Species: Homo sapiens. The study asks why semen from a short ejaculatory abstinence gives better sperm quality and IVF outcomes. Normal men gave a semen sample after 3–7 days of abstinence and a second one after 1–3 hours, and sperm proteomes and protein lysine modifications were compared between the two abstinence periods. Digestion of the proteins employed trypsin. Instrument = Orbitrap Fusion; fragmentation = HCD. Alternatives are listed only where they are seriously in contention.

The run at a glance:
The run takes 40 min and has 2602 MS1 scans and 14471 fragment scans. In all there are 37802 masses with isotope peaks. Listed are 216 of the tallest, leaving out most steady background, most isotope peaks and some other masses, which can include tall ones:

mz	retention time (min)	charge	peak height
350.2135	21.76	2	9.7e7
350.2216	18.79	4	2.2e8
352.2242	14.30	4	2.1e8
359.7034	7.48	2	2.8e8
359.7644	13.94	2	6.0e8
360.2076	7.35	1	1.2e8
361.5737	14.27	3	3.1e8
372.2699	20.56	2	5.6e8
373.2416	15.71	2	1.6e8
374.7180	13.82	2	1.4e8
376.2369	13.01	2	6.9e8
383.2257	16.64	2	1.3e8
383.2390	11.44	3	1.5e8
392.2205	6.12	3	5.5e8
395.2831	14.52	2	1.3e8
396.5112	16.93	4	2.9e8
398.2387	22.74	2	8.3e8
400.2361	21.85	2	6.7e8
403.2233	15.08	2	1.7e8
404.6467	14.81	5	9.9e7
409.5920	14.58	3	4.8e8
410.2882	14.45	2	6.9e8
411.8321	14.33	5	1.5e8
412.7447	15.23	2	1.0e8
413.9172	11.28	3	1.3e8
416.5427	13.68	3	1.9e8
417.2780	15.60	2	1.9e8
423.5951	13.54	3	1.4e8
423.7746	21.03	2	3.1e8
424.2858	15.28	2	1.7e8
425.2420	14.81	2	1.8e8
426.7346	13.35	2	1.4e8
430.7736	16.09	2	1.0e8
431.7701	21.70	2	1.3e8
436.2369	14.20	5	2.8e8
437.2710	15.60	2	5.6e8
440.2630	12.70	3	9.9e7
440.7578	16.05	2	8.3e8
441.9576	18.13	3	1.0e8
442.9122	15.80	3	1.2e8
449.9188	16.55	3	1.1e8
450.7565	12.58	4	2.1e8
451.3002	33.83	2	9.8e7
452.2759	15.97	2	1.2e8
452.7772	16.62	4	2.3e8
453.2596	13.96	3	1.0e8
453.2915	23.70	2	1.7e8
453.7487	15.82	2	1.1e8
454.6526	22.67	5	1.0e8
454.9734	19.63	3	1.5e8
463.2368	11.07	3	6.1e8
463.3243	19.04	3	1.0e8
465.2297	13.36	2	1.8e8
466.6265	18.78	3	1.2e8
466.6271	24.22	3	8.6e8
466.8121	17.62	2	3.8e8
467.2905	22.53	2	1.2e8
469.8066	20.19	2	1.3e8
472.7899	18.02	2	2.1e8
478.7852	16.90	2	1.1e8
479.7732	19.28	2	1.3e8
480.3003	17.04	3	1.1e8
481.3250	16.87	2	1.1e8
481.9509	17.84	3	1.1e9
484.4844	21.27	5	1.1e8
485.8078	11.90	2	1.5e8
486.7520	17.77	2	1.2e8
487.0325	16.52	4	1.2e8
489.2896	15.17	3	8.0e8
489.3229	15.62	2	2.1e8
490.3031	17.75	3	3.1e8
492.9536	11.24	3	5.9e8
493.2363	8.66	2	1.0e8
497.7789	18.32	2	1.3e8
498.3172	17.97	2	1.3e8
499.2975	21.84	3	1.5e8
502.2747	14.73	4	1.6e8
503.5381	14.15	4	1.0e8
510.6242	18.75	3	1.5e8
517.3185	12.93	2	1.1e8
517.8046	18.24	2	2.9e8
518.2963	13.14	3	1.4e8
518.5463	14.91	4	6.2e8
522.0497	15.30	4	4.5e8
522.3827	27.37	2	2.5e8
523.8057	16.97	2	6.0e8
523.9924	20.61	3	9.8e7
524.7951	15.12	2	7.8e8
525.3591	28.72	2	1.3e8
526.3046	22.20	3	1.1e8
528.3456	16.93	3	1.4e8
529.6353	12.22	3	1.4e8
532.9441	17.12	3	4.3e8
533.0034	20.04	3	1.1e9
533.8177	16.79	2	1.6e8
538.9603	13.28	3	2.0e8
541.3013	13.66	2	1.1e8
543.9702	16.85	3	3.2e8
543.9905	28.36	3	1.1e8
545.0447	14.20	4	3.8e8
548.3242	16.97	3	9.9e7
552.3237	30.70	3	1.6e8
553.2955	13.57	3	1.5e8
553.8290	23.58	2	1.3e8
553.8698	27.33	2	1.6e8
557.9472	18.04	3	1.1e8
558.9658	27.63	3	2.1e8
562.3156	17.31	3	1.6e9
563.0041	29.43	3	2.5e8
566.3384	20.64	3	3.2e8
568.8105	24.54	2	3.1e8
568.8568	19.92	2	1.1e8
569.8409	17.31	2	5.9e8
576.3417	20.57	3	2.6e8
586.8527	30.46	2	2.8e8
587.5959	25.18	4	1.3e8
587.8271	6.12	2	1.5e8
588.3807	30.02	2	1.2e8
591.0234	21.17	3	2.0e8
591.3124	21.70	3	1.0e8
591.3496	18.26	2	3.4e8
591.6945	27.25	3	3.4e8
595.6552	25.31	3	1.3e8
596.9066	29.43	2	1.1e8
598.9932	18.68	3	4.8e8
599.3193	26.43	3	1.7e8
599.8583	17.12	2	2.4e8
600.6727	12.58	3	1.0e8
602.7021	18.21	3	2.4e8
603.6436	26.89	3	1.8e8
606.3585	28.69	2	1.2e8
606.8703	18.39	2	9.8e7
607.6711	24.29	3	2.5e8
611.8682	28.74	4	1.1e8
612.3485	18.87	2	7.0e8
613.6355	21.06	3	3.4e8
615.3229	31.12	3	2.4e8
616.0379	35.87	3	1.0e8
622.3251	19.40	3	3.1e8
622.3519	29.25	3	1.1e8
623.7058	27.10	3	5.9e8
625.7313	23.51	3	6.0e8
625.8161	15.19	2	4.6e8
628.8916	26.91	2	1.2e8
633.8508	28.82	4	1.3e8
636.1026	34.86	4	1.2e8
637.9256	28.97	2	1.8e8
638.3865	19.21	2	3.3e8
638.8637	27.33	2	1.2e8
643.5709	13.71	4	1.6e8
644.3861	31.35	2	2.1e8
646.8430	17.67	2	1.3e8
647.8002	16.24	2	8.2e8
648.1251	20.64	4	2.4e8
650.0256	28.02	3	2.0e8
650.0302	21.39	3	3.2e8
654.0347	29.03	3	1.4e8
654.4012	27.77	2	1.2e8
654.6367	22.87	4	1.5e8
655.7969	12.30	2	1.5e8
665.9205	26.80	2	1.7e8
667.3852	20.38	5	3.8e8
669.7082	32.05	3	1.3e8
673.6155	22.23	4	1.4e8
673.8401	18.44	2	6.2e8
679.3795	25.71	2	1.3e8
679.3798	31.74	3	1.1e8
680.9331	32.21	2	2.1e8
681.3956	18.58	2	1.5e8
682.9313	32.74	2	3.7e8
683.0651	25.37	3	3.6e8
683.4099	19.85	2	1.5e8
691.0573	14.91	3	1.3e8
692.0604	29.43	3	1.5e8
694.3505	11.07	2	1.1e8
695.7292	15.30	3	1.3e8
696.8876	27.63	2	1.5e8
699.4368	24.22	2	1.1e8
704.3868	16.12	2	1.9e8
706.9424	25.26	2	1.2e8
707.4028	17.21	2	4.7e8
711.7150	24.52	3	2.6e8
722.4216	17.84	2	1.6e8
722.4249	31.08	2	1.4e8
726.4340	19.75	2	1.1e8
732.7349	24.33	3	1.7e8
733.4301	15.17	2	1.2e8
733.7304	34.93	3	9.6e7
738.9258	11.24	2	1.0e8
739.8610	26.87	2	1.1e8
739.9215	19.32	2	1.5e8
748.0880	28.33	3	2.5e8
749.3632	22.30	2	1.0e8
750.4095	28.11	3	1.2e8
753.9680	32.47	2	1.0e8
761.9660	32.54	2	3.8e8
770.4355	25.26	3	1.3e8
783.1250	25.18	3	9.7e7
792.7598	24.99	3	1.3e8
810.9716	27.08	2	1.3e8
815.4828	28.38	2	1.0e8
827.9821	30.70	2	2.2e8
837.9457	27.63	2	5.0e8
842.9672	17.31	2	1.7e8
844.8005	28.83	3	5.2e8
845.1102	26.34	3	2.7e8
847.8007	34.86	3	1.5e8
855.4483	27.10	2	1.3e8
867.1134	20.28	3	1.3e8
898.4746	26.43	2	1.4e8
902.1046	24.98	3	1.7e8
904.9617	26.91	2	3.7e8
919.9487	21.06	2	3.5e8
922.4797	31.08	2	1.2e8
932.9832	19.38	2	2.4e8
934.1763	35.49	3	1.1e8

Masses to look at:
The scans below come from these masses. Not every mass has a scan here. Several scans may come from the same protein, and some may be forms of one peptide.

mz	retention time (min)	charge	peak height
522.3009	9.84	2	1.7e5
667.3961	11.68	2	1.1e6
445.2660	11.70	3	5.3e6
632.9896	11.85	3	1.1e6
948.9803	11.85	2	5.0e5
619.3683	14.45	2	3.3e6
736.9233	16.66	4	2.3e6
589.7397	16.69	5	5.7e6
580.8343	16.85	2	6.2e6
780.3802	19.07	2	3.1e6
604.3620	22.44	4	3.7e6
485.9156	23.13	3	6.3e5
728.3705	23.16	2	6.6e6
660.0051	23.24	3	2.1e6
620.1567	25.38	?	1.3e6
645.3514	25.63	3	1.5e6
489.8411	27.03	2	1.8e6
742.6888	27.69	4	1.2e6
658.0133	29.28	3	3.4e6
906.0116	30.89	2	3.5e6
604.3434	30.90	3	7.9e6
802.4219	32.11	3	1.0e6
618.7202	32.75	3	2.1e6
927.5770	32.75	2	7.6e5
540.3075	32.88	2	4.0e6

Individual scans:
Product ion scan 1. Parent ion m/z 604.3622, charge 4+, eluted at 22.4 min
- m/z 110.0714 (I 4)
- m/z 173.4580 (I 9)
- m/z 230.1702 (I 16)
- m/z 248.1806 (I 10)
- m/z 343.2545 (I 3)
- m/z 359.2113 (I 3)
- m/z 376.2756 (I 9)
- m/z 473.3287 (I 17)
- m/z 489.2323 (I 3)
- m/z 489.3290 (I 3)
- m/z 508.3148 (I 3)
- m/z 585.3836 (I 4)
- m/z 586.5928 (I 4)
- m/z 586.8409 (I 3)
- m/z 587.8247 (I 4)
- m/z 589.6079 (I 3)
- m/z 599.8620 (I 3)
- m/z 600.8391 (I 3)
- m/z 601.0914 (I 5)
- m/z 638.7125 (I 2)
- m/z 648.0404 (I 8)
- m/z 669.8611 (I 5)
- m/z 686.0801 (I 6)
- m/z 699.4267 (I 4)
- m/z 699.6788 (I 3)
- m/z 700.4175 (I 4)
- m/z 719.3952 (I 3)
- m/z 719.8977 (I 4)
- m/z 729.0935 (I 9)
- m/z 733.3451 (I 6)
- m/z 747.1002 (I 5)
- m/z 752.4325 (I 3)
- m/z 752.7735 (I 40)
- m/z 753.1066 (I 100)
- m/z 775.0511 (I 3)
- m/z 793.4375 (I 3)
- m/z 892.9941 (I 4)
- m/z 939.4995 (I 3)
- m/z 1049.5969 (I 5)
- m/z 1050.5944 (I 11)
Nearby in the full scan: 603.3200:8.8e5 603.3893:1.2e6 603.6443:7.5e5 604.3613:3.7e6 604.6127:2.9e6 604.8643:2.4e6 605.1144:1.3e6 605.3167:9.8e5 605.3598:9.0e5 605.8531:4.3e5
Fragment assignments: 376.2756: y1 +K[TMT6plex], 473.3287: y2 +P, 489.3290: y4++ +FK[TMT6plex], 700.4175: y7++ +C[Carbamidomethyl]YV, 686.0801: y11+++, 359.2113: b1 +[TMT6plex]-E, 508.3148: b5++, 669.8611: b7++ +C[Carbamidomethyl]Y, 719.3952: b8++ +V, 648.0404: b10+++ +FK[TMT6plex], 599.8620: precursor-H2O++++, 230.1702: intact tag, 719.8977: b8++ isotope
Proposed peptides:
1) [TMT6plex]-EGLK[TMT6plex]EC[Carbamidomethyl]YVFK[TMT6plex]PK[TMT6plex]	99%
From: Cytosolic phospholipase A2 (PLA2G4A, P47712)

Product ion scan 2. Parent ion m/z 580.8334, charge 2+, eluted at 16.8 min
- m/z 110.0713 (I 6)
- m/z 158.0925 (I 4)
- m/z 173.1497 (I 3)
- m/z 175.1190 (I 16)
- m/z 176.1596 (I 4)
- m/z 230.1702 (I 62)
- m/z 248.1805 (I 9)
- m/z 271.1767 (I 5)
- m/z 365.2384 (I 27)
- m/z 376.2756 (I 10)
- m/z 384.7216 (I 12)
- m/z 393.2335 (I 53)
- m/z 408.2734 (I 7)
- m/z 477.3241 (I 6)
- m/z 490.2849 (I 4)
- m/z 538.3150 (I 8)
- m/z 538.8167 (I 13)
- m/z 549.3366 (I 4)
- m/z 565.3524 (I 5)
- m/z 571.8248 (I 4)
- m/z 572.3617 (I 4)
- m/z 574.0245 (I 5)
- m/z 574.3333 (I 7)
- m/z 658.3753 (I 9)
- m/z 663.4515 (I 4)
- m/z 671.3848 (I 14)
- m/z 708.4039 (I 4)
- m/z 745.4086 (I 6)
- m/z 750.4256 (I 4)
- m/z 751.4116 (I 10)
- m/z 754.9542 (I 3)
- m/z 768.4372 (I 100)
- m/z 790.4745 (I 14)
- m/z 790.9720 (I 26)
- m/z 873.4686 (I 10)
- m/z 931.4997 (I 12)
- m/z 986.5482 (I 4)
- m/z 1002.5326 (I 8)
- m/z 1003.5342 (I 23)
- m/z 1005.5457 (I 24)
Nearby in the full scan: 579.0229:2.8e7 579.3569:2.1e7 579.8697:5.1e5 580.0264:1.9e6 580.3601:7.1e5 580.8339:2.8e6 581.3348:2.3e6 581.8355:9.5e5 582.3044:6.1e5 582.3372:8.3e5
Fragment assignments: 175.1190: y1 +R, 574.3333: y5, 671.3848: y6 +P, 768.4372: y7 +P, 384.7216: y7++, 393.2335: b1 +[TMT6plex]-Y, 490.2849: b2 +P, 658.3753: b4 +PA, 745.4086: b5 +S, 873.4686: b6 +Q, 986.5482: b7 +L, 158.0925: y1-NH3, 271.1767: y2-NH3, 750.4256: y7-H2O, 751.4116: y7-NH3, 365.2384: a1, 571.8248: precursor-H2O++, 230.1702: intact tag
Proposed peptides:
1) [TMT6plex]-YPPASQLR	99%
From: Carboxypeptidase D (CPD, O75976)

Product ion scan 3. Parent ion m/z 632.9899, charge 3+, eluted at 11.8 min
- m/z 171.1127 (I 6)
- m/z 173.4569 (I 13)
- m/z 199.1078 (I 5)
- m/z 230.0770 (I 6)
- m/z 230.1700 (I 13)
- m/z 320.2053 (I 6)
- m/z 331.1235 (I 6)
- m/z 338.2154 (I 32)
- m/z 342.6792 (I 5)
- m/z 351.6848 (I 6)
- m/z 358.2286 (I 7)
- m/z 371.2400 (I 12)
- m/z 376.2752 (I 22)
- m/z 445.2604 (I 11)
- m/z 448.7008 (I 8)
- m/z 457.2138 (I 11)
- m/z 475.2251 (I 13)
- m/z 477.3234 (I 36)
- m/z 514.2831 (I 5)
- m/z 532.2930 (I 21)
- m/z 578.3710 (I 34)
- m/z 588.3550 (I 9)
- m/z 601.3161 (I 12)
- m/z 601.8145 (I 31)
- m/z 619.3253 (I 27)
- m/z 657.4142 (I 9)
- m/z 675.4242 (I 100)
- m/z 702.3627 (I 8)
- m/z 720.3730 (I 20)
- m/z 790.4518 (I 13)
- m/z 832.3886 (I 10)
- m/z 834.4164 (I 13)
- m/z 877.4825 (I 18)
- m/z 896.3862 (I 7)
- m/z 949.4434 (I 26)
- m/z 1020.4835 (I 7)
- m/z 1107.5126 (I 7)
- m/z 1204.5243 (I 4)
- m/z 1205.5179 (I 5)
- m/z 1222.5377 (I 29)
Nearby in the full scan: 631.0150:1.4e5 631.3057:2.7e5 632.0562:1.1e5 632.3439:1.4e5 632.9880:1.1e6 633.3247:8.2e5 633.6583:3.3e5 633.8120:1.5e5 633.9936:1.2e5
Fragment assignments: 376.2752: y1 +K[TMT6plex], 477.3234: y2 +T, 578.3710: y3 +T, 675.4242: y4 +P, 338.2154: y4++, 790.4518: y5 +D, 877.4825: y6 +S, 358.2286: b2 +[TMT6plex]-GA, 445.2604: b3 +S, 532.2930: b4 +S, 619.3253: b5 +S, 720.3730: b6 +T, 834.4164: b7 +N, 949.4434: b8 +D, 1020.4835: b9 +A, 1107.5126: b10 +S, 1222.5377: b11 +D, 657.4142: y4-H2O, 514.2831: b4-H2O, 601.3161: b5-H2O, 702.3627: b6-H2O, 1204.5243: b11-H2O, 1205.5179: b11-NH3, 171.1127: int. PT-CO, 199.1078: int. PT, 230.0770: int. ND, 331.1235: int. TND, 230.1700: intact tag
Proposed peptides:
1) [TMT6plex]-GASSSTNDASDPTTK[TMT6plex]	99%
From: Carboxypeptidase D (CPD, O75976)

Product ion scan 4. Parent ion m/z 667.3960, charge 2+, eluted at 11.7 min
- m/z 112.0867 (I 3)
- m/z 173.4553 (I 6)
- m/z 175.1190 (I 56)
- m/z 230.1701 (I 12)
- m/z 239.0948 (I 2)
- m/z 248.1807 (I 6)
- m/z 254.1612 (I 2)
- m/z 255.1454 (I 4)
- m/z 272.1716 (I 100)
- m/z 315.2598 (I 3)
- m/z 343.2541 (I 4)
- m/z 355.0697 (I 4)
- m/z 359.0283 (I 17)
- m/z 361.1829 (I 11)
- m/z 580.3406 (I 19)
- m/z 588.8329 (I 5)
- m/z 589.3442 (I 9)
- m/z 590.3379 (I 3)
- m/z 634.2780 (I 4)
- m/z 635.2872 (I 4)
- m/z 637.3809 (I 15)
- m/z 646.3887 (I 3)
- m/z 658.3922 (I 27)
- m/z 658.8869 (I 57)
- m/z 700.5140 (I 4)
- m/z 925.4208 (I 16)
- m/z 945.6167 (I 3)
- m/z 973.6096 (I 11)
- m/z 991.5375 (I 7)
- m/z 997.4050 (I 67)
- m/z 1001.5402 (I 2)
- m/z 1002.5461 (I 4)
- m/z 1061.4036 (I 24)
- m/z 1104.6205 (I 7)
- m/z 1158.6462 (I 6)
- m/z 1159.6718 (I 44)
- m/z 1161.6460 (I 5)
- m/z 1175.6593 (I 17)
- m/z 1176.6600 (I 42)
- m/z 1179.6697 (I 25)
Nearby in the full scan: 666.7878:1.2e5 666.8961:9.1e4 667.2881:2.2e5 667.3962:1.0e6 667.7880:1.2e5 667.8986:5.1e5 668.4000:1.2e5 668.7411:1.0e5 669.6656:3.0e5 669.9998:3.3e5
Fragment assignments: 175.1190: y1 +R, 361.1829: y3 +AD, 634.2780: y6 +GSE, 991.5375: y7 +K[TMT6plex], 343.2541: b1 +[TMT6plex]-I, 700.5140: b2 +K[TMT6plex], 973.6096: b5 +GSE, 1159.6718: b7 +AD, 580.3406: b7++, 315.2598: a1, 945.6167: a5, 658.3922: precursor-H2O++, 658.8869: precursor-NH3++, 112.0867: imm(R-NH3), 230.1701: intact tag
Proposed peptides:
1) [TMT6plex]-IK[TMT6plex]GSEADR	85%
From: Methionine--tRNA ligase, cytoplasmic (MARS1, P56192)

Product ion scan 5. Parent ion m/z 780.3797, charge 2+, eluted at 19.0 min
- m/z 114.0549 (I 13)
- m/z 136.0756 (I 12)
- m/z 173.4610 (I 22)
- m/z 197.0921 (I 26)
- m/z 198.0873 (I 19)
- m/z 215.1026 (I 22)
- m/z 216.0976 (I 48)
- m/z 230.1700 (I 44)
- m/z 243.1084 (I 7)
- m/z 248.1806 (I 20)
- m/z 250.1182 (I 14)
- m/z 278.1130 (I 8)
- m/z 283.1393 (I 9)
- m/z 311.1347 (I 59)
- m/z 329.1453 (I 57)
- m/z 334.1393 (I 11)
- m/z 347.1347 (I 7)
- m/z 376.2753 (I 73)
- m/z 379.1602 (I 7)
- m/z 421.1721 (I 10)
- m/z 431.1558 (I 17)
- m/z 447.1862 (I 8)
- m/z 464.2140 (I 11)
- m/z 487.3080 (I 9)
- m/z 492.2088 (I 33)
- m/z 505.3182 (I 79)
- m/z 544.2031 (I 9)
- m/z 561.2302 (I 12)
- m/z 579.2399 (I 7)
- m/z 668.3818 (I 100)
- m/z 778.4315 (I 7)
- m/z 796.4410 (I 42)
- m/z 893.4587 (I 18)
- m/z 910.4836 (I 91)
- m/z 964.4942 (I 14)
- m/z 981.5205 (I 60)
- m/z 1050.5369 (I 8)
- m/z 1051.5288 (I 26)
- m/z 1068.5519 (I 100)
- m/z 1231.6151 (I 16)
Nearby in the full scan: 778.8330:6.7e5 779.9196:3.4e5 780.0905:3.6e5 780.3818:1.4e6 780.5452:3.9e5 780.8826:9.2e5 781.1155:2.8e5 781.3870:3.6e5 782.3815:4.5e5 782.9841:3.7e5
Fragment assignments: 376.2753: y1 +K[TMT6plex], 505.3182: y2 +E, 668.3818: y3 +Y, 796.4410: y4 +Q, 910.4836: y5 +N, 981.5205: y6 +A, 1068.5519: y7 +S, 1231.6151: y8 +Y, 114.0549: b1 +[Acetyl]-A, 215.1026: b2 +T, 329.1453: b3 +N, 492.2088: b4 +Y, 579.2399: b5 +S, 487.3080: y2-H2O, 778.4315: y4-H2O, 893.4587: y5-NH3, 964.4942: y6-NH3, 1050.5369: y7-H2O, 1051.5288: y7-NH3, 197.0921: b2-H2O, 311.1347: b3-H2O, 561.2302: b5-H2O, 464.2140: a4, 198.0873: int. TN-H2O, 216.0976: int. TN, 243.1084: int. NQ, 250.1182: int. NY-CO, 278.1130: int. NY, 379.1602: int. TNY, 421.1721: int. QYE, 136.0756: imm(Y), 230.1700: intact tag
Proposed peptides:
1) [Acetyl]-ATNYSANQYEK[TMT6plex]	99%
From: Protein Flattop (CFAP126, Q5VTH2)

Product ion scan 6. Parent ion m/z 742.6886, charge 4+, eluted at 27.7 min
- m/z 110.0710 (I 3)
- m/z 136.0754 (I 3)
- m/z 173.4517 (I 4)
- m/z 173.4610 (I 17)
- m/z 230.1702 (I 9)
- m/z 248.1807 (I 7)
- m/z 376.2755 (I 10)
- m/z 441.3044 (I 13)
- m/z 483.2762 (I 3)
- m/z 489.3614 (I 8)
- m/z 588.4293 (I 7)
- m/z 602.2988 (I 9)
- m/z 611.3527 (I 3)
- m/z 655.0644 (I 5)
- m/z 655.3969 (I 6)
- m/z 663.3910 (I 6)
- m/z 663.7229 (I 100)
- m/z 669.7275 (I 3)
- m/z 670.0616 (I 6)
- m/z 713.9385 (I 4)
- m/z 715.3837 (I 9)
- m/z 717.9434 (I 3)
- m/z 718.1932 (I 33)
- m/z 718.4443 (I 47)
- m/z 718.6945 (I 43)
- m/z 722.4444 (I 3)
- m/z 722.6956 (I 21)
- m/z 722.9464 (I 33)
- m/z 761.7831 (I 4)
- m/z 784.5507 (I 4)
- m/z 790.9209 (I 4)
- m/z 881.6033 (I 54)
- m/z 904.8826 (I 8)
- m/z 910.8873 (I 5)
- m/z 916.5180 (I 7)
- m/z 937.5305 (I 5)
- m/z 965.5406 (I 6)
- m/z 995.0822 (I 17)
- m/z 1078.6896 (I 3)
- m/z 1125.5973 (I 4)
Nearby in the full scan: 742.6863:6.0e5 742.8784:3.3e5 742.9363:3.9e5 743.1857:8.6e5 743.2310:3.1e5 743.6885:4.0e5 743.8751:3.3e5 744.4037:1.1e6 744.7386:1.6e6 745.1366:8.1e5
Fragment assignments: 376.2755: y1 +K[TMT6plex], 489.3614: y2 +I, 588.4293: y3 +V, 784.5507: y5 +PV, 881.6033: y6 +P, 441.3044: y6++, 602.2988: b3 +[TMT6plex]-EQD, 715.3837: b4 +L, 1125.5973: b8, 995.0822: b14-H3PO4++, 718.1932: precursor-H3PO4++++, 230.1702: intact tag, 718.4443: precursor-H3PO4++++ isotope, 718.6945: precursor-H3PO4++++ 2nd isotope
Proposed peptides:
1) [TMT6plex]-EQDLPLAEAVRPK[TMT6plex]T[Phospho]PPVVIK[TMT6plex]	85%
From: Synapse-associated protein 1 (SYAP1, Q96A49)

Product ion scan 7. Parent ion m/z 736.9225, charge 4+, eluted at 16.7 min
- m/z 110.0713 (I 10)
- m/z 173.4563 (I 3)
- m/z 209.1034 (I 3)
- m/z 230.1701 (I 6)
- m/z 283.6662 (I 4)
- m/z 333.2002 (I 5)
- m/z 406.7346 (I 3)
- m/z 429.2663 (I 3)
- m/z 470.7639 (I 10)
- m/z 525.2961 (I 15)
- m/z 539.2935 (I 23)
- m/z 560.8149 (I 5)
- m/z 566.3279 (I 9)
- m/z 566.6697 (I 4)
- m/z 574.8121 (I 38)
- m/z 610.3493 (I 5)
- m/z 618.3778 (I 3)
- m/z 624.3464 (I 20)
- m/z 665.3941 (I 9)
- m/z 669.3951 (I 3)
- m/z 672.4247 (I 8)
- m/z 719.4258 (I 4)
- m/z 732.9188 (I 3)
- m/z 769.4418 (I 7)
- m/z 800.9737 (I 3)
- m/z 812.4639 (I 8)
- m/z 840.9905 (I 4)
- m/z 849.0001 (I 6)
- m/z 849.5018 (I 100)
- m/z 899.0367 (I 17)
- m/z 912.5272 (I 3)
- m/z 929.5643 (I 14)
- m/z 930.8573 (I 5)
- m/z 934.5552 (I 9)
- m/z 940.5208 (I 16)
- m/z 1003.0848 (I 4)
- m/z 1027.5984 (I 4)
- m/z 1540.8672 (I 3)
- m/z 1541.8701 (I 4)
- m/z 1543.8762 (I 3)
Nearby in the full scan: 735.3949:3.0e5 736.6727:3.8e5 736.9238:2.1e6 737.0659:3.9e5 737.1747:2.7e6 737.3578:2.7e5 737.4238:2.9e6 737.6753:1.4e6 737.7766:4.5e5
Fragment assignments: 618.3778: y3 +NQK[TMT6plex], 719.4258: y4 +T, 929.5643: y6 +PI, 672.4247: y8++ +GK[TMT6plex], 800.9737: y10++ +QE, 849.5018: y11++ +P, 566.6697: y11+++, 899.0367: y12++ +V, 934.5552: y13++ +A, 1003.0848: y14++ +H, 429.2663: b2 +[TMT6plex]-AQ, 566.3279: b3 +H, 283.6662: b3++, 665.3941: b4 +V, 333.2002: b4++, 812.4639: b5 +F, 406.7346: b5++, 940.5208: b6 +Q, 470.7639: b6++, 539.2935: b7++ +H, 574.8121: b8++ +A, 624.3464: b9++ +V, 912.5272: y6-NH3, 840.9905: y11-NH3++, 209.1034: int. HA, 769.4418: int. PQEGK[TMT6plex], 110.0713: imm(H), 230.1701: intact tag
Proposed peptides:
1) [TMT6plex]-AQHVFQHAVPQEGK[TMT6plex]PITNQK[TMT6plex]	99%
From: Bleomycin hydrolase (BLMH, Q13867)

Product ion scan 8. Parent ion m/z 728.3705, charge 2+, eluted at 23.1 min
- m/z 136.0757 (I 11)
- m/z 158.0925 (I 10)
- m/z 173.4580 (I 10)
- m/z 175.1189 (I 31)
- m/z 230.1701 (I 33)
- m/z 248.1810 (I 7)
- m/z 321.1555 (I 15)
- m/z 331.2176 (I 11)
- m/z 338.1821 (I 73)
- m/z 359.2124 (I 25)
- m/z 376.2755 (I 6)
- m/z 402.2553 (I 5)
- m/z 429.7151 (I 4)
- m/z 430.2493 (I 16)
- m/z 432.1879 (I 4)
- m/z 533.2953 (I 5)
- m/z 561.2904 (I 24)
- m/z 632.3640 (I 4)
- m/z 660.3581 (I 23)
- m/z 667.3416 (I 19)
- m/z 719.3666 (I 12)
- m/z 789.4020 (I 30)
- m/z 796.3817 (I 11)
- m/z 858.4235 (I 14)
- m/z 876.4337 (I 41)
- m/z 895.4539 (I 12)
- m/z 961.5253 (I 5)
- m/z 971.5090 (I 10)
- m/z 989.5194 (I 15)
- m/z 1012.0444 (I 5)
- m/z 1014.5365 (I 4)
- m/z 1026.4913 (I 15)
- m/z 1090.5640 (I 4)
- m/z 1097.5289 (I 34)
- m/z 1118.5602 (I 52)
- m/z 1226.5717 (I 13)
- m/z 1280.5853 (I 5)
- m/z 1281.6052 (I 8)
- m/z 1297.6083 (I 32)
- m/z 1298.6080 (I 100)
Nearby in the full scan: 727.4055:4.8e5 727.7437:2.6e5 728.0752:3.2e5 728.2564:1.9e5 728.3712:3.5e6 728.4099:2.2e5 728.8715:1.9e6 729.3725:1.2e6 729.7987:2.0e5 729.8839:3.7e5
Fragment assignments: 175.1189: y1 +R, 338.1821: y2 +Y, 667.3416: y5 +SIE, 796.3817: y6 +E, 895.4539: y7 +V, 1026.4913: y8 +M, 1097.5289: y9 +A, 359.2124: b1 +[TMT6plex]-E, 430.2493: b2 +A, 561.2904: b3 +M, 660.3581: b4 +V, 789.4020: b5 +E, 876.4337: b6 +S, 989.5194: b7 +I, 1118.5602: b8 +E, 158.0925: y1-NH3, 321.1555: y2-NH3, 858.4235: b6-H2O, 971.5090: b7-H2O, 331.2176: a1, 402.2553: a2, 533.2953: a3, 632.3640: a4, 961.5253: a7, 1090.5640: a8, 719.3666: precursor-H2O++, 136.0757: imm(Y), 230.1701: intact tag
Proposed peptides:
1) [TMT6plex]-EAMVESIEYR	99%
From: Cytosolic phospholipase A2 (PLA2G4A, P47712)

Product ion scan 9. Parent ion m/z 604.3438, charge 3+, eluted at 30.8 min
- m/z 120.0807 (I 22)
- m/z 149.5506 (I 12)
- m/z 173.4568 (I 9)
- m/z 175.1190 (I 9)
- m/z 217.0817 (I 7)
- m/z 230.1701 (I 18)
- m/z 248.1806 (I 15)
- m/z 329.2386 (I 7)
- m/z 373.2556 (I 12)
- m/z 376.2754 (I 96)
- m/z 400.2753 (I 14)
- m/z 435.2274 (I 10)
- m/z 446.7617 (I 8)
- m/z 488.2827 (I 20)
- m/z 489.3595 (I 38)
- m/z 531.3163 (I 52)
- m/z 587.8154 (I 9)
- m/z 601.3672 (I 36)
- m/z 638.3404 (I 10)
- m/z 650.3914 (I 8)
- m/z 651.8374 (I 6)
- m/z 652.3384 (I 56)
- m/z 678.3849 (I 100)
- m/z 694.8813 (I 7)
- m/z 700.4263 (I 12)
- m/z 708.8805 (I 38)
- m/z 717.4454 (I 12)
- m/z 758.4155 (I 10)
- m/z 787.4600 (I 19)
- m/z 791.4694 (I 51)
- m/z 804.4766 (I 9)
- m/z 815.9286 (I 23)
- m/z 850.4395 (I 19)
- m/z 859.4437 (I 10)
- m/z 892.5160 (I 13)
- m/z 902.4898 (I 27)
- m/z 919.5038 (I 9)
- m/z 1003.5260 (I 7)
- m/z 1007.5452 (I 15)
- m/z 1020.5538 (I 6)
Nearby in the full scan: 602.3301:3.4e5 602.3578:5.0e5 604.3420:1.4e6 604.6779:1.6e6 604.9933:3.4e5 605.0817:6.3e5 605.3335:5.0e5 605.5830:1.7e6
Fragment assignments: 376.2754: y1 +K[TMT6plex], 489.3595: y2 +I, 717.4454: y4 +NN, 804.4766: y5 +S, 919.5038: y6 +D, 1020.5538: y7 +T, 329.2386: b1 +[TMT6plex]-V, 400.2753: b2 +A, 531.3163: b3 +M, 678.3849: b4 +F, 791.4694: b5 +L, 892.5160: b6 +T, 1007.5452: b7 +D, 1003.5260: y7-NH3, 650.3914: a4, 217.0817: int. TD, 120.0807: imm(F), 230.1701: intact tag
Proposed peptides:
1) [TMT6plex]-VAMFLTDSNNIK[TMT6plex]	99%
From: Lysine--tRNA ligase (KARS1, Q15046)

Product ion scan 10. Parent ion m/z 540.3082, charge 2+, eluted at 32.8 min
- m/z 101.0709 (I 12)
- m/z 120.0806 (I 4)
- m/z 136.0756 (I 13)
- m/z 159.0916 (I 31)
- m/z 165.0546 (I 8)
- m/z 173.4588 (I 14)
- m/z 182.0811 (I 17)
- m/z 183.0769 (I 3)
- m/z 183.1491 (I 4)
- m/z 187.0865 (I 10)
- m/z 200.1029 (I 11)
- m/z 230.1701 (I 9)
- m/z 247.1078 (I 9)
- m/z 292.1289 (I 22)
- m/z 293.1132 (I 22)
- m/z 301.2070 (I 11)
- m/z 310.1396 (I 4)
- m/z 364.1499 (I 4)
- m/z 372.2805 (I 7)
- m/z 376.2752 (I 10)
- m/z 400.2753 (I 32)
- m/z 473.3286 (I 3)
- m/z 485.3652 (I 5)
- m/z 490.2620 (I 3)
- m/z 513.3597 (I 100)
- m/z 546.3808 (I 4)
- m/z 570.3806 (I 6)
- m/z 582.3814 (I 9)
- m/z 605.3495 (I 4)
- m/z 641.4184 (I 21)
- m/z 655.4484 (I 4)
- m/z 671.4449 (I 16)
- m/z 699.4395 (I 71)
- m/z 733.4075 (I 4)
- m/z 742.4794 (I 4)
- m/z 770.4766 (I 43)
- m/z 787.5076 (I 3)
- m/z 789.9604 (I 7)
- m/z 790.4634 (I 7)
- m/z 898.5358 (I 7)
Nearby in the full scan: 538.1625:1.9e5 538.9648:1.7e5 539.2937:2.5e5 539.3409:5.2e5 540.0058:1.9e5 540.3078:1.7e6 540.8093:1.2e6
Fragment assignments: 182.0811: y1 +Y, 310.1396: y2 +Q, 301.2070: b1 +[TMT6plex]-A, 400.2753: b2 +V, 513.3597: b3 +L, 699.4395: b4 +W, 770.4766: b5 +A, 898.5358: b6 +Q, 292.1289: y2-H2O, 293.1132: y2-NH3, 364.1499: y3-NH3, 372.2805: a2, 485.3652: a3, 671.4449: a4, 742.4794: a5, 200.1029: int. AQ, 101.0709: imm(Q), 136.0756: imm(Y), 159.0916: imm(W), 230.1701: intact tag
Proposed peptides:
1) [TMT6plex]-AVLWAQY	99%
From: Autophagy-related protein 16-1 (ATG16L1, Q676U5)

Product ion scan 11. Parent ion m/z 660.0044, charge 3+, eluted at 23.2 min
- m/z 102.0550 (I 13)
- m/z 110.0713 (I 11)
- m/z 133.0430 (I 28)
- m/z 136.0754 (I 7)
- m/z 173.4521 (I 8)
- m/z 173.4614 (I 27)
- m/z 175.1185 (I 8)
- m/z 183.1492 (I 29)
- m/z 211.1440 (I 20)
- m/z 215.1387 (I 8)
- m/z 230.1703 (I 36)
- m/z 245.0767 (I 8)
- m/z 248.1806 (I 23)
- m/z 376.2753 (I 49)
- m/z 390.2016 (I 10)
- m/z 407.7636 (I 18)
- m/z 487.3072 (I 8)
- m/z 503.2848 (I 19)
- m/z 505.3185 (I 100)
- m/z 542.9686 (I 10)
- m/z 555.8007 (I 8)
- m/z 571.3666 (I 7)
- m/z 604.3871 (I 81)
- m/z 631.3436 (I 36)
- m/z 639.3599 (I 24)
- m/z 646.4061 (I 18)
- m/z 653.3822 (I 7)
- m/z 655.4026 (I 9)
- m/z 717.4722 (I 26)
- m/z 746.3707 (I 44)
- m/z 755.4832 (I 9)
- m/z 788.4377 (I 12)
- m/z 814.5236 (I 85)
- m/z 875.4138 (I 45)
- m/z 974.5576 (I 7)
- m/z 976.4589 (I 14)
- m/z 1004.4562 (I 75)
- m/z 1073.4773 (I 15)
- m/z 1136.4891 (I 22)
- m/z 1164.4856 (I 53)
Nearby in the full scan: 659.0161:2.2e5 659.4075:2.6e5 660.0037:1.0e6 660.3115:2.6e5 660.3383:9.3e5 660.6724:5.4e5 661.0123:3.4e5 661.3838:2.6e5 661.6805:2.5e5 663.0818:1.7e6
Fragment assignments: 376.2753: y1 +K[TMT6plex], 505.3185: y2 +E, 604.3871: y3 +V, 717.4722: y4 +L, 814.5236: y5 +P, 407.7636: y5++, 974.5576: y6 +C[Carbamidomethyl], 390.2016: b1 +[TMT6plex]-C[Carbamidomethyl], 503.2848: b2 +L, 631.3436: b3 +Q, 746.3707: b4 +D, 875.4138: b5 +E, 1004.4562: b6 +E, 1164.4856: b7 +C[Carbamidomethyl], 487.3072: y2-H2O, 976.4589: a6, 1136.4891: a7, 183.1492: int. PL-CO, 211.1440: int. PL, 245.0767: int. DE, 102.0550: imm(E), 133.0430: imm(C(cam)), 230.1703: intact tag
Proposed peptides:
1) [TMT6plex]-C[Carbamidomethyl]LQDEEC[Carbamidomethyl]PLVEK[TMT6plex]	99%
From: WAP four-disulfide core domain protein 8 (WFDC8, Q8IUA0)

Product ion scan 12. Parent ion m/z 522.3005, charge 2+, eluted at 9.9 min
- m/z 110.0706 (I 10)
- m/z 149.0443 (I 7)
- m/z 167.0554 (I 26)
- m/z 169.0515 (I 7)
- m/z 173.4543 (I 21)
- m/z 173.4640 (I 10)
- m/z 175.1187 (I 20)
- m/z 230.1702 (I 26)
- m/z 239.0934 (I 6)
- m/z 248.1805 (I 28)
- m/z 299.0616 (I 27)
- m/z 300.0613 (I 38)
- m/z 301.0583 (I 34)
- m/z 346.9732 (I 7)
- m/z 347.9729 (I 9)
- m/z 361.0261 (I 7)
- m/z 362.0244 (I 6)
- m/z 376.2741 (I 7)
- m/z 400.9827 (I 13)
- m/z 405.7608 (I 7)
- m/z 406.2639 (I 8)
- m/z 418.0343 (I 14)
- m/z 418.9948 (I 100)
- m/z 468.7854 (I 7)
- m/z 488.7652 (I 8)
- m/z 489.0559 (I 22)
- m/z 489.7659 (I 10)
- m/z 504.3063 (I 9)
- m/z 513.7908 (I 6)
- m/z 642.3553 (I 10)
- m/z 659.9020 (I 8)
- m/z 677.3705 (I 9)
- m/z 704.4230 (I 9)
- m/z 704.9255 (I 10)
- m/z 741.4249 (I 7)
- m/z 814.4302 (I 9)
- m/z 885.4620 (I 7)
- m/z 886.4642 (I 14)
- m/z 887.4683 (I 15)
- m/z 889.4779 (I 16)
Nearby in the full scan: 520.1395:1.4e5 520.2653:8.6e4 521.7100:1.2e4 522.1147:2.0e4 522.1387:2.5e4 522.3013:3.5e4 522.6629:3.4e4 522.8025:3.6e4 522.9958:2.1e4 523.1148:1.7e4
Fragment assignments: 175.1187: y1 +R, 677.3705: y6, 642.3553: b4, 741.4249: b5 +V, 513.7908: precursor-NH3++, 110.0706: imm(H), 230.1702: intact tag
Proposed peptides:
1) [TMT6plex]-HGAFVQR	70%
From: Ciliary microtubule inner protein 6 (CIMIP6, Q8N5S3), if the peptide is right

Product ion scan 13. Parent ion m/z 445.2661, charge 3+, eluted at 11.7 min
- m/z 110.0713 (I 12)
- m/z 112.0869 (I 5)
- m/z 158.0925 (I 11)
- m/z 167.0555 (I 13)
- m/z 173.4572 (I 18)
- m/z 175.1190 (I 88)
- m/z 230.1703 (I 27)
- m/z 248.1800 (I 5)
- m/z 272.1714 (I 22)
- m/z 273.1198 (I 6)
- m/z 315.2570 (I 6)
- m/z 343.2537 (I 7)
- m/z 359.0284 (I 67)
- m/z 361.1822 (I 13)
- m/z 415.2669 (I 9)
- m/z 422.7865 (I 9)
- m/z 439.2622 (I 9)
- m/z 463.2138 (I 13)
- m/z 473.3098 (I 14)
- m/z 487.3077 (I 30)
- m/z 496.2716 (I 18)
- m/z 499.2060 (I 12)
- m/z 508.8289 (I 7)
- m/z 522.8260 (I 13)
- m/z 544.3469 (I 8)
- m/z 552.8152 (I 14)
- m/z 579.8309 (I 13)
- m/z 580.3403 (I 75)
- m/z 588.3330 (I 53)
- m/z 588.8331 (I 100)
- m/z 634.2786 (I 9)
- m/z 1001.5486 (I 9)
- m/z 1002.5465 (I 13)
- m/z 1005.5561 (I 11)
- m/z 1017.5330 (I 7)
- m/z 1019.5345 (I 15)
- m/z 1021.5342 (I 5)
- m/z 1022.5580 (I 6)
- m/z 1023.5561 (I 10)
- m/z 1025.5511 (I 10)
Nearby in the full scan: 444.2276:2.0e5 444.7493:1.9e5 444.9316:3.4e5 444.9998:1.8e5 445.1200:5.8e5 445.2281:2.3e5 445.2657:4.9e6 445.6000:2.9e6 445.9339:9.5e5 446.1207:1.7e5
Same neutral mass as scan 4, at another charge and at about the same time. Shared peaks include scan 4's b1, b7++, y1, y3 and y6.
Fragment assignments: 175.1190: y1 +R, 361.1822: y3 +AD, 634.2786: y6 +GSE, 496.2716: y7++ +K[TMT6plex], 343.2537: b1 +[TMT6plex]-I, 422.7865: b4++ +K[TMT6plex]GS, 487.3077: b5++ +E, 522.8260: b6++ +A, 580.3403: b7++ +D, 158.0925: y1-NH3, 273.1198: y2-NH3, 315.2570: a1, 439.2622: precursor-H2O+++, 112.0869: imm(R-NH3), 230.1703: intact tag
Proposed peptides:
1) [TMT6plex]-IK[TMT6plex]GSEADR	99%
From: Methionine--tRNA ligase, cytoplasmic (MARS1, P56192)

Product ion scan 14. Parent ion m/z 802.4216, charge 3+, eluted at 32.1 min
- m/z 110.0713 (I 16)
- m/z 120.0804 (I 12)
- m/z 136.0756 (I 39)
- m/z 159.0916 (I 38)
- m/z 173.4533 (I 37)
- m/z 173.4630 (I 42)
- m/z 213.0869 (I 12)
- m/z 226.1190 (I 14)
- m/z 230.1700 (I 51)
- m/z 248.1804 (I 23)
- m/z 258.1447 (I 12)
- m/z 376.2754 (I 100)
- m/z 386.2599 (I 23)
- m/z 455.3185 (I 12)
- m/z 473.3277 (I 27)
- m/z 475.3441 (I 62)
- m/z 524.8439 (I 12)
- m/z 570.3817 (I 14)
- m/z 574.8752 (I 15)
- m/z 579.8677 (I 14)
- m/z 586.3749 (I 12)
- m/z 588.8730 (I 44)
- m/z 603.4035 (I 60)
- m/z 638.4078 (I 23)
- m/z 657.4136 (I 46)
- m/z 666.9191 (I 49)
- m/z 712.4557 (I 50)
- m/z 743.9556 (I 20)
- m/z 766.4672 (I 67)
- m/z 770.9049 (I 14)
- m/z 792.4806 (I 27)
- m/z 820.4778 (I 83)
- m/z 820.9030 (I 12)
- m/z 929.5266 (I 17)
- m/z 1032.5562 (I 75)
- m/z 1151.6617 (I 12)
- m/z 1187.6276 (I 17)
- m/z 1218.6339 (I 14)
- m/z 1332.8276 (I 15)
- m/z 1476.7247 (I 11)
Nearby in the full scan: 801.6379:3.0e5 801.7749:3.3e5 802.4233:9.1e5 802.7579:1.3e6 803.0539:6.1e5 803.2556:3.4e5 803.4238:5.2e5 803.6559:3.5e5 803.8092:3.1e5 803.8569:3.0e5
Fragment assignments: 376.2754: y1 +K[TMT6plex], 475.3441: y2 +V, 603.4035: y3 +Q, 766.4672: y4 +Y, 929.5266: y5 +Y, 1187.6276: y8 +GSN, 570.3817: b4, 657.4136: b5 +S, 820.4778: b6 +Y, 1032.5562: b8 +PD, 1218.6339: b9 +W, 1476.7247: b12 +GSN, 586.3749: y3-NH3, 792.4806: a6, 213.0869: int. PD, 258.1447: int. LGS, 136.0756: imm(Y), 159.0916: imm(W), 230.1700: intact tag
Proposed peptides:
1) [TMT6plex]-LGLGSYPDWGSNYYQVK[TMT6plex]	99%
From: FAD synthase (FLAD1, Q8NFF5)

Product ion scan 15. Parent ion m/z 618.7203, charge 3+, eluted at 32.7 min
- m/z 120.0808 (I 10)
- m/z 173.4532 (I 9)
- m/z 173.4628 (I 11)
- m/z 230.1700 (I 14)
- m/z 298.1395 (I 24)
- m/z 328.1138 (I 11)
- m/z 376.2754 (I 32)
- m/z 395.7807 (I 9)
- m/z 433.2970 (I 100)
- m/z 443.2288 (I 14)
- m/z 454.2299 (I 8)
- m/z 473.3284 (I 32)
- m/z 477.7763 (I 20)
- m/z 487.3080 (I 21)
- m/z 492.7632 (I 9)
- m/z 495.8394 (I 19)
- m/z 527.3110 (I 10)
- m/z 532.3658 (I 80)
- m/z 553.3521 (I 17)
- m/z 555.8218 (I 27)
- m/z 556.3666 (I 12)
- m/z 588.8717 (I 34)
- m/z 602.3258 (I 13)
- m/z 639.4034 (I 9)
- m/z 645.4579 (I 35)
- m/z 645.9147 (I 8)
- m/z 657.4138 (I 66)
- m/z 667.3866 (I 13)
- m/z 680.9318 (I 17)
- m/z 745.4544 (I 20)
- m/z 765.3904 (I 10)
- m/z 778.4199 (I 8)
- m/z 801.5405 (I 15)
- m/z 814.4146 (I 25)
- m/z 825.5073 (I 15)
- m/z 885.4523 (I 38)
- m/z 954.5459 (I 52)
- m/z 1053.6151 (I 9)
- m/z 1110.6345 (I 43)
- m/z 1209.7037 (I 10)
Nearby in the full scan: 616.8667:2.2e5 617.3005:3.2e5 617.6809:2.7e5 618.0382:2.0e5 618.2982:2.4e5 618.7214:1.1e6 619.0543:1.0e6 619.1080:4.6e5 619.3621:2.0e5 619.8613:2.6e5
Fragment assignments: 376.2754: y1 +K[TMT6plex], 433.2970: y2 +G, 532.3658: y3 +V, 801.5405: y6 +GVL, 556.3666: b3 +[TMT6plex]-VNI, 657.4138: b4 +T, 825.5073: b6 +PA, 954.5459: b7 +E, 1053.6151: b8 +V, 1110.6345: b9 +G, 1209.7037: b10 +V, 639.4034: b4-H2O, 298.1395: int. PAE, 454.2299: int. PAEVG, 230.1700: intact tag
Proposed peptides:
1) [TMT6plex]-VNITPAEVGVLVGK[TMT6plex]	99%
From: Profilin-1 (PFN1, P07737)

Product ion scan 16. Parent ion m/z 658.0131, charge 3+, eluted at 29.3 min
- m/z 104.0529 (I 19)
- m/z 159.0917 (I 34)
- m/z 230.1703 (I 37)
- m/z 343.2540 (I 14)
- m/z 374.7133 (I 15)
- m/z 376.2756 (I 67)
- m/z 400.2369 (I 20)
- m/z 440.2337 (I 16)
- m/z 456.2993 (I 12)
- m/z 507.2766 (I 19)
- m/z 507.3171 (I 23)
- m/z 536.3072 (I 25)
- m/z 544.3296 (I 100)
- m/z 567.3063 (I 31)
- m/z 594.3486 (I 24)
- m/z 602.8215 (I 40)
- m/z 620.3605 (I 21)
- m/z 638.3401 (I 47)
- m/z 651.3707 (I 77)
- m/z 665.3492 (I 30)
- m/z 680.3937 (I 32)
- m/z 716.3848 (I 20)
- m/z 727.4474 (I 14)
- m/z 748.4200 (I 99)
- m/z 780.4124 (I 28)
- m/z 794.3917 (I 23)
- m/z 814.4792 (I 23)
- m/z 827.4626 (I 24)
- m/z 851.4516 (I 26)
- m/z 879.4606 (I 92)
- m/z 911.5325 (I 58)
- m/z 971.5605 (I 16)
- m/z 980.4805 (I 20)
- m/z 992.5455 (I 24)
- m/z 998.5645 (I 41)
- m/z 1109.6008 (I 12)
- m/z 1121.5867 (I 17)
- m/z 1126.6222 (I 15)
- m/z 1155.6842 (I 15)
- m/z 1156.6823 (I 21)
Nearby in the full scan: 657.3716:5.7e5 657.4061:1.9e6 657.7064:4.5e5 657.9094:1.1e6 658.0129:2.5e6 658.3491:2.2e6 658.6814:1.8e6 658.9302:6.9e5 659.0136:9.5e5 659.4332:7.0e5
Fragment assignments: 376.2756: y1 +K[TMT6plex], 507.3171: y2 +M, 594.3486: y3 +S, 651.3707: y4 +G, 780.4124: y5 +E, 851.4516: y6 +A, 507.2766: b2 +[TMT6plex]-YN, 620.3605: b3 +L, 748.4200: b4 +Q, 879.4606: b5 +M, 992.5455: b6 +L, 1121.5867: b7 +E, 104.0529: imm(M), 230.1703: intact tag
Proposed peptides:
1) [TMT6plex]-YNLQMLEAEGSMK[TMT6plex]	99%
From: FAD synthase (FLAD1, Q8NFF5)

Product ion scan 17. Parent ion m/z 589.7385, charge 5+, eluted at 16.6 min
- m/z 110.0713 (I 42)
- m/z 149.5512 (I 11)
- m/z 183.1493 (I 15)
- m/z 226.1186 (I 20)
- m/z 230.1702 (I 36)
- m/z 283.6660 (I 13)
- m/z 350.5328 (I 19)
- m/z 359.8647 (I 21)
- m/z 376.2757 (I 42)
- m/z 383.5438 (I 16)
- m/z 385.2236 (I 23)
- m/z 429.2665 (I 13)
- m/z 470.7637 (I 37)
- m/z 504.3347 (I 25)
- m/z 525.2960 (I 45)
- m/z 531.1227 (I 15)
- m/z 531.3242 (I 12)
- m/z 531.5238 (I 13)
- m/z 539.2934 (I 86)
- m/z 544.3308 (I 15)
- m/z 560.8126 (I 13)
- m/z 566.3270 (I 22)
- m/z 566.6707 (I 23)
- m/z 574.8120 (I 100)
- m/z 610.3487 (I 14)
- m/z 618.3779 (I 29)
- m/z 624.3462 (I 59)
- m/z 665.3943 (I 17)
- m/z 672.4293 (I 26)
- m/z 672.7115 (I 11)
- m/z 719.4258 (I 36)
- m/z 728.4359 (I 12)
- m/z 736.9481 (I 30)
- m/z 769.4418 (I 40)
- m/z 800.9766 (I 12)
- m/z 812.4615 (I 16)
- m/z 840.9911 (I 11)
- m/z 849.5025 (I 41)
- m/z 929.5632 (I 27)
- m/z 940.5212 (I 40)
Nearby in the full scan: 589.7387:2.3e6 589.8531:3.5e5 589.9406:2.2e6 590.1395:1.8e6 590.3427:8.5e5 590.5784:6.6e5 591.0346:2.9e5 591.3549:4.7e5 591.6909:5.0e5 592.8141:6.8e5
Same neutral mass as scan 7, at another charge and at about the same time. Recurring here: that scan's b9++, y3, y4, y6, y8++, y10++, y11++ and y11+++.
Fragment assignments: 376.2757: y1 +K[TMT6plex], 504.3347: y2 +Q, 618.3779: y3 +N, 719.4258: y4 +T, 929.5632: y6 +PI, 672.4293: y8++ +GK[TMT6plex], 736.9481: y9++ +E, 800.9766: y10++ +Q, 849.5025: y11++ +P, 566.6707: y11+++, 429.2665: b2 +[TMT6plex]-AQ, 566.3270: b3 +H, 283.6660: b3++, 665.3943: b4 +V, 812.4615: b5 +F, 940.5212: b6 +Q, 470.7637: b6++, 539.2934: b7++ +H, 359.8647: b7+++, 574.8120: b8++ +A, 383.5438: b8+++, 624.3462: b9++ +V, 672.7115: b14+++, 728.4359: y9-NH3++, 840.9911: y11-NH3++, 226.1186: int. PQ, 544.3308: int. EGK[TMT6plex], 769.4418: int. PQEGK[TMT6plex], 110.0713: imm(H), 230.1702: intact tag
Proposed peptides:
1) [TMT6plex]-AQHVFQHAVPQEGK[TMT6plex]PITNQK[TMT6plex]	99%
From: Bleomycin hydrolase (BLMH, Q13867)

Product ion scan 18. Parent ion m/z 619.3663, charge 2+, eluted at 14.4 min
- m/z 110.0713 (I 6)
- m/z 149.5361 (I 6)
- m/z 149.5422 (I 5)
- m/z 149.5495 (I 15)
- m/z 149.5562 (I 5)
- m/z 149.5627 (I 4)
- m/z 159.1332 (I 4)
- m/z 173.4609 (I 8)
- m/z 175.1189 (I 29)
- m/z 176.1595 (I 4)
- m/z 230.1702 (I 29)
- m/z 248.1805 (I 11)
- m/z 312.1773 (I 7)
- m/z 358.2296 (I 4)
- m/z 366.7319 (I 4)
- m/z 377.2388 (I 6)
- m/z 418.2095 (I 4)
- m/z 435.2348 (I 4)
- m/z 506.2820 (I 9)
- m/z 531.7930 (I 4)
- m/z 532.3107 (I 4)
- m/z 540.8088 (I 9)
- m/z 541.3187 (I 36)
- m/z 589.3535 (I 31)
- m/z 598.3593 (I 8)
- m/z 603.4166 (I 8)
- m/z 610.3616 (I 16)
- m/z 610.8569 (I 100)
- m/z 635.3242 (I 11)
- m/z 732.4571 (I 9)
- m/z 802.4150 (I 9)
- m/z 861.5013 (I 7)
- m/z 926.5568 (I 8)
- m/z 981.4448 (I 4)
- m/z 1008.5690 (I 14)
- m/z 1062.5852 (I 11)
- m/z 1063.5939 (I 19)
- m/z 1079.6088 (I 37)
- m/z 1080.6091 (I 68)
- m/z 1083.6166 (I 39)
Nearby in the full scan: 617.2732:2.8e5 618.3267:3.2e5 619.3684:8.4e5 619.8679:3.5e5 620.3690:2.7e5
Fragment assignments: 175.1189: y1 +R, 312.1773: y2 +H, 358.2296: b1 +[TMT6plex]-Q, 926.5568: b7, 1063.5939: b8 +H, 532.3107: b8++, 610.3616: precursor-H2O++, 610.8569: precursor-NH3++, 110.0713: imm(H), 230.1702: intact tag
Proposed peptides:
1) [TMT6plex]-QAVGLVEHR	45%
From: Unconventional prefoldin RPB5 interactor 1 (URI1, O94763), if the peptide is right

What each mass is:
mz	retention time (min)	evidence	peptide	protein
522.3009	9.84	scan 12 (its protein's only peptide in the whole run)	[TMT6plex]-HGAFVQR (uncertain)	CIMIP6, if the peptide is right (rests on one peptide)
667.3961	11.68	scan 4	[TMT6plex]-IK[TMT6plex]GSEADR	MARS1
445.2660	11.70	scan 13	[TMT6plex]-IK[TMT6plex]GSEADR	MARS1
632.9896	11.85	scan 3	[TMT6plex]-GASSSTNDASDPTTK[TMT6plex]	CPD
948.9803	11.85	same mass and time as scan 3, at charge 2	[TMT6plex]-GASSSTNDASDPTTK[TMT6plex]	CPD
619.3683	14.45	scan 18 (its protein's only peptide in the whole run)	[TMT6plex]-QAVGLVEHR (only a guess)	URI1, if the peptide is right (rests on one peptide)
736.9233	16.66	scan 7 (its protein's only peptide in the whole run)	[TMT6plex]-AQHVFQHAVPQEGK[TMT6plex]PITNQK[TMT6plex]	BLMH (rests on one peptide)
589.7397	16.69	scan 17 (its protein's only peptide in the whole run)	[TMT6plex]-AQHVFQHAVPQEGK[TMT6plex]PITNQK[TMT6plex]	BLMH (rests on one peptide)
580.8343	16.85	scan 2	[TMT6plex]-YPPASQLR	CPD
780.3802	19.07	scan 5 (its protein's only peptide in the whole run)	[Acetyl]-ATNYSANQYEK[TMT6plex]	CFAP126 (rests on one peptide)
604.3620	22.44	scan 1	[TMT6plex]-EGLK[TMT6plex]EC[Carbamidomethyl]YVFK[TMT6plex]PK[TMT6plex]	PLA2G4A
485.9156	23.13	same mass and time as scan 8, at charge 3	[TMT6plex]-EAMVESIEYR	PLA2G4A
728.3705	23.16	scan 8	[TMT6plex]-EAMVESIEYR	PLA2G4A
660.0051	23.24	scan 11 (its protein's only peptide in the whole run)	[TMT6plex]-C[Carbamidomethyl]LQDEEC[Carbamidomethyl]PLVEK[TMT6plex]	WFDC8 (rests on one peptide)
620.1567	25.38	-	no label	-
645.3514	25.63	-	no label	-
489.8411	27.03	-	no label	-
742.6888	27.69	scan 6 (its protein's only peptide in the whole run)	[TMT6plex]-EQDLPLAEAVRPK[TMT6plex]T[Phospho]PPVVIK[TMT6plex]	SYAP1 (rests on one peptide)
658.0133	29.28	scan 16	[TMT6plex]-YNLQMLEAEGSMK[TMT6plex]	FLAD1
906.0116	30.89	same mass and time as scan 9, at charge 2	[TMT6plex]-VAMFLTDSNNIK[TMT6plex]	KARS1
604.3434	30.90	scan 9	[TMT6plex]-VAMFLTDSNNIK[TMT6plex]	KARS1
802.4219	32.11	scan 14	[TMT6plex]-LGLGSYPDWGSNYYQVK[TMT6plex]	FLAD1
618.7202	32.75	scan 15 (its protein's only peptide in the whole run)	[TMT6plex]-VNITPAEVGVLVGK[TMT6plex]	PFN1 (rests on one peptide)
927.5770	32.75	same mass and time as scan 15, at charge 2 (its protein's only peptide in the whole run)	[TMT6plex]-VNITPAEVGVLVGK[TMT6plex]	PFN1 (rests on one peptide)
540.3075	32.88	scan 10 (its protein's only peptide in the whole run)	[TMT6plex]-AVLWAQY	ATG16L1 (rests on one peptide)

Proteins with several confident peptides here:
- Scans 1 and 8: 2 peptides of Cytosolic phospholipase A2 (PLA2G4A, P47712). These scans cover residues 615-626 and 710-719 of its 749 residues.
- Scans 2 and 3: 2 peptides of Carboxypeptidase D (CPD, O75976). These scans cover residues 356-363 and 886-900 of its 1380 residues.
- Scans 14 and 16: 2 peptides of FAD synthase (FLAD1, Q8NFF5). These scans cover residues 308-324 and 456-468 of its 587 residues.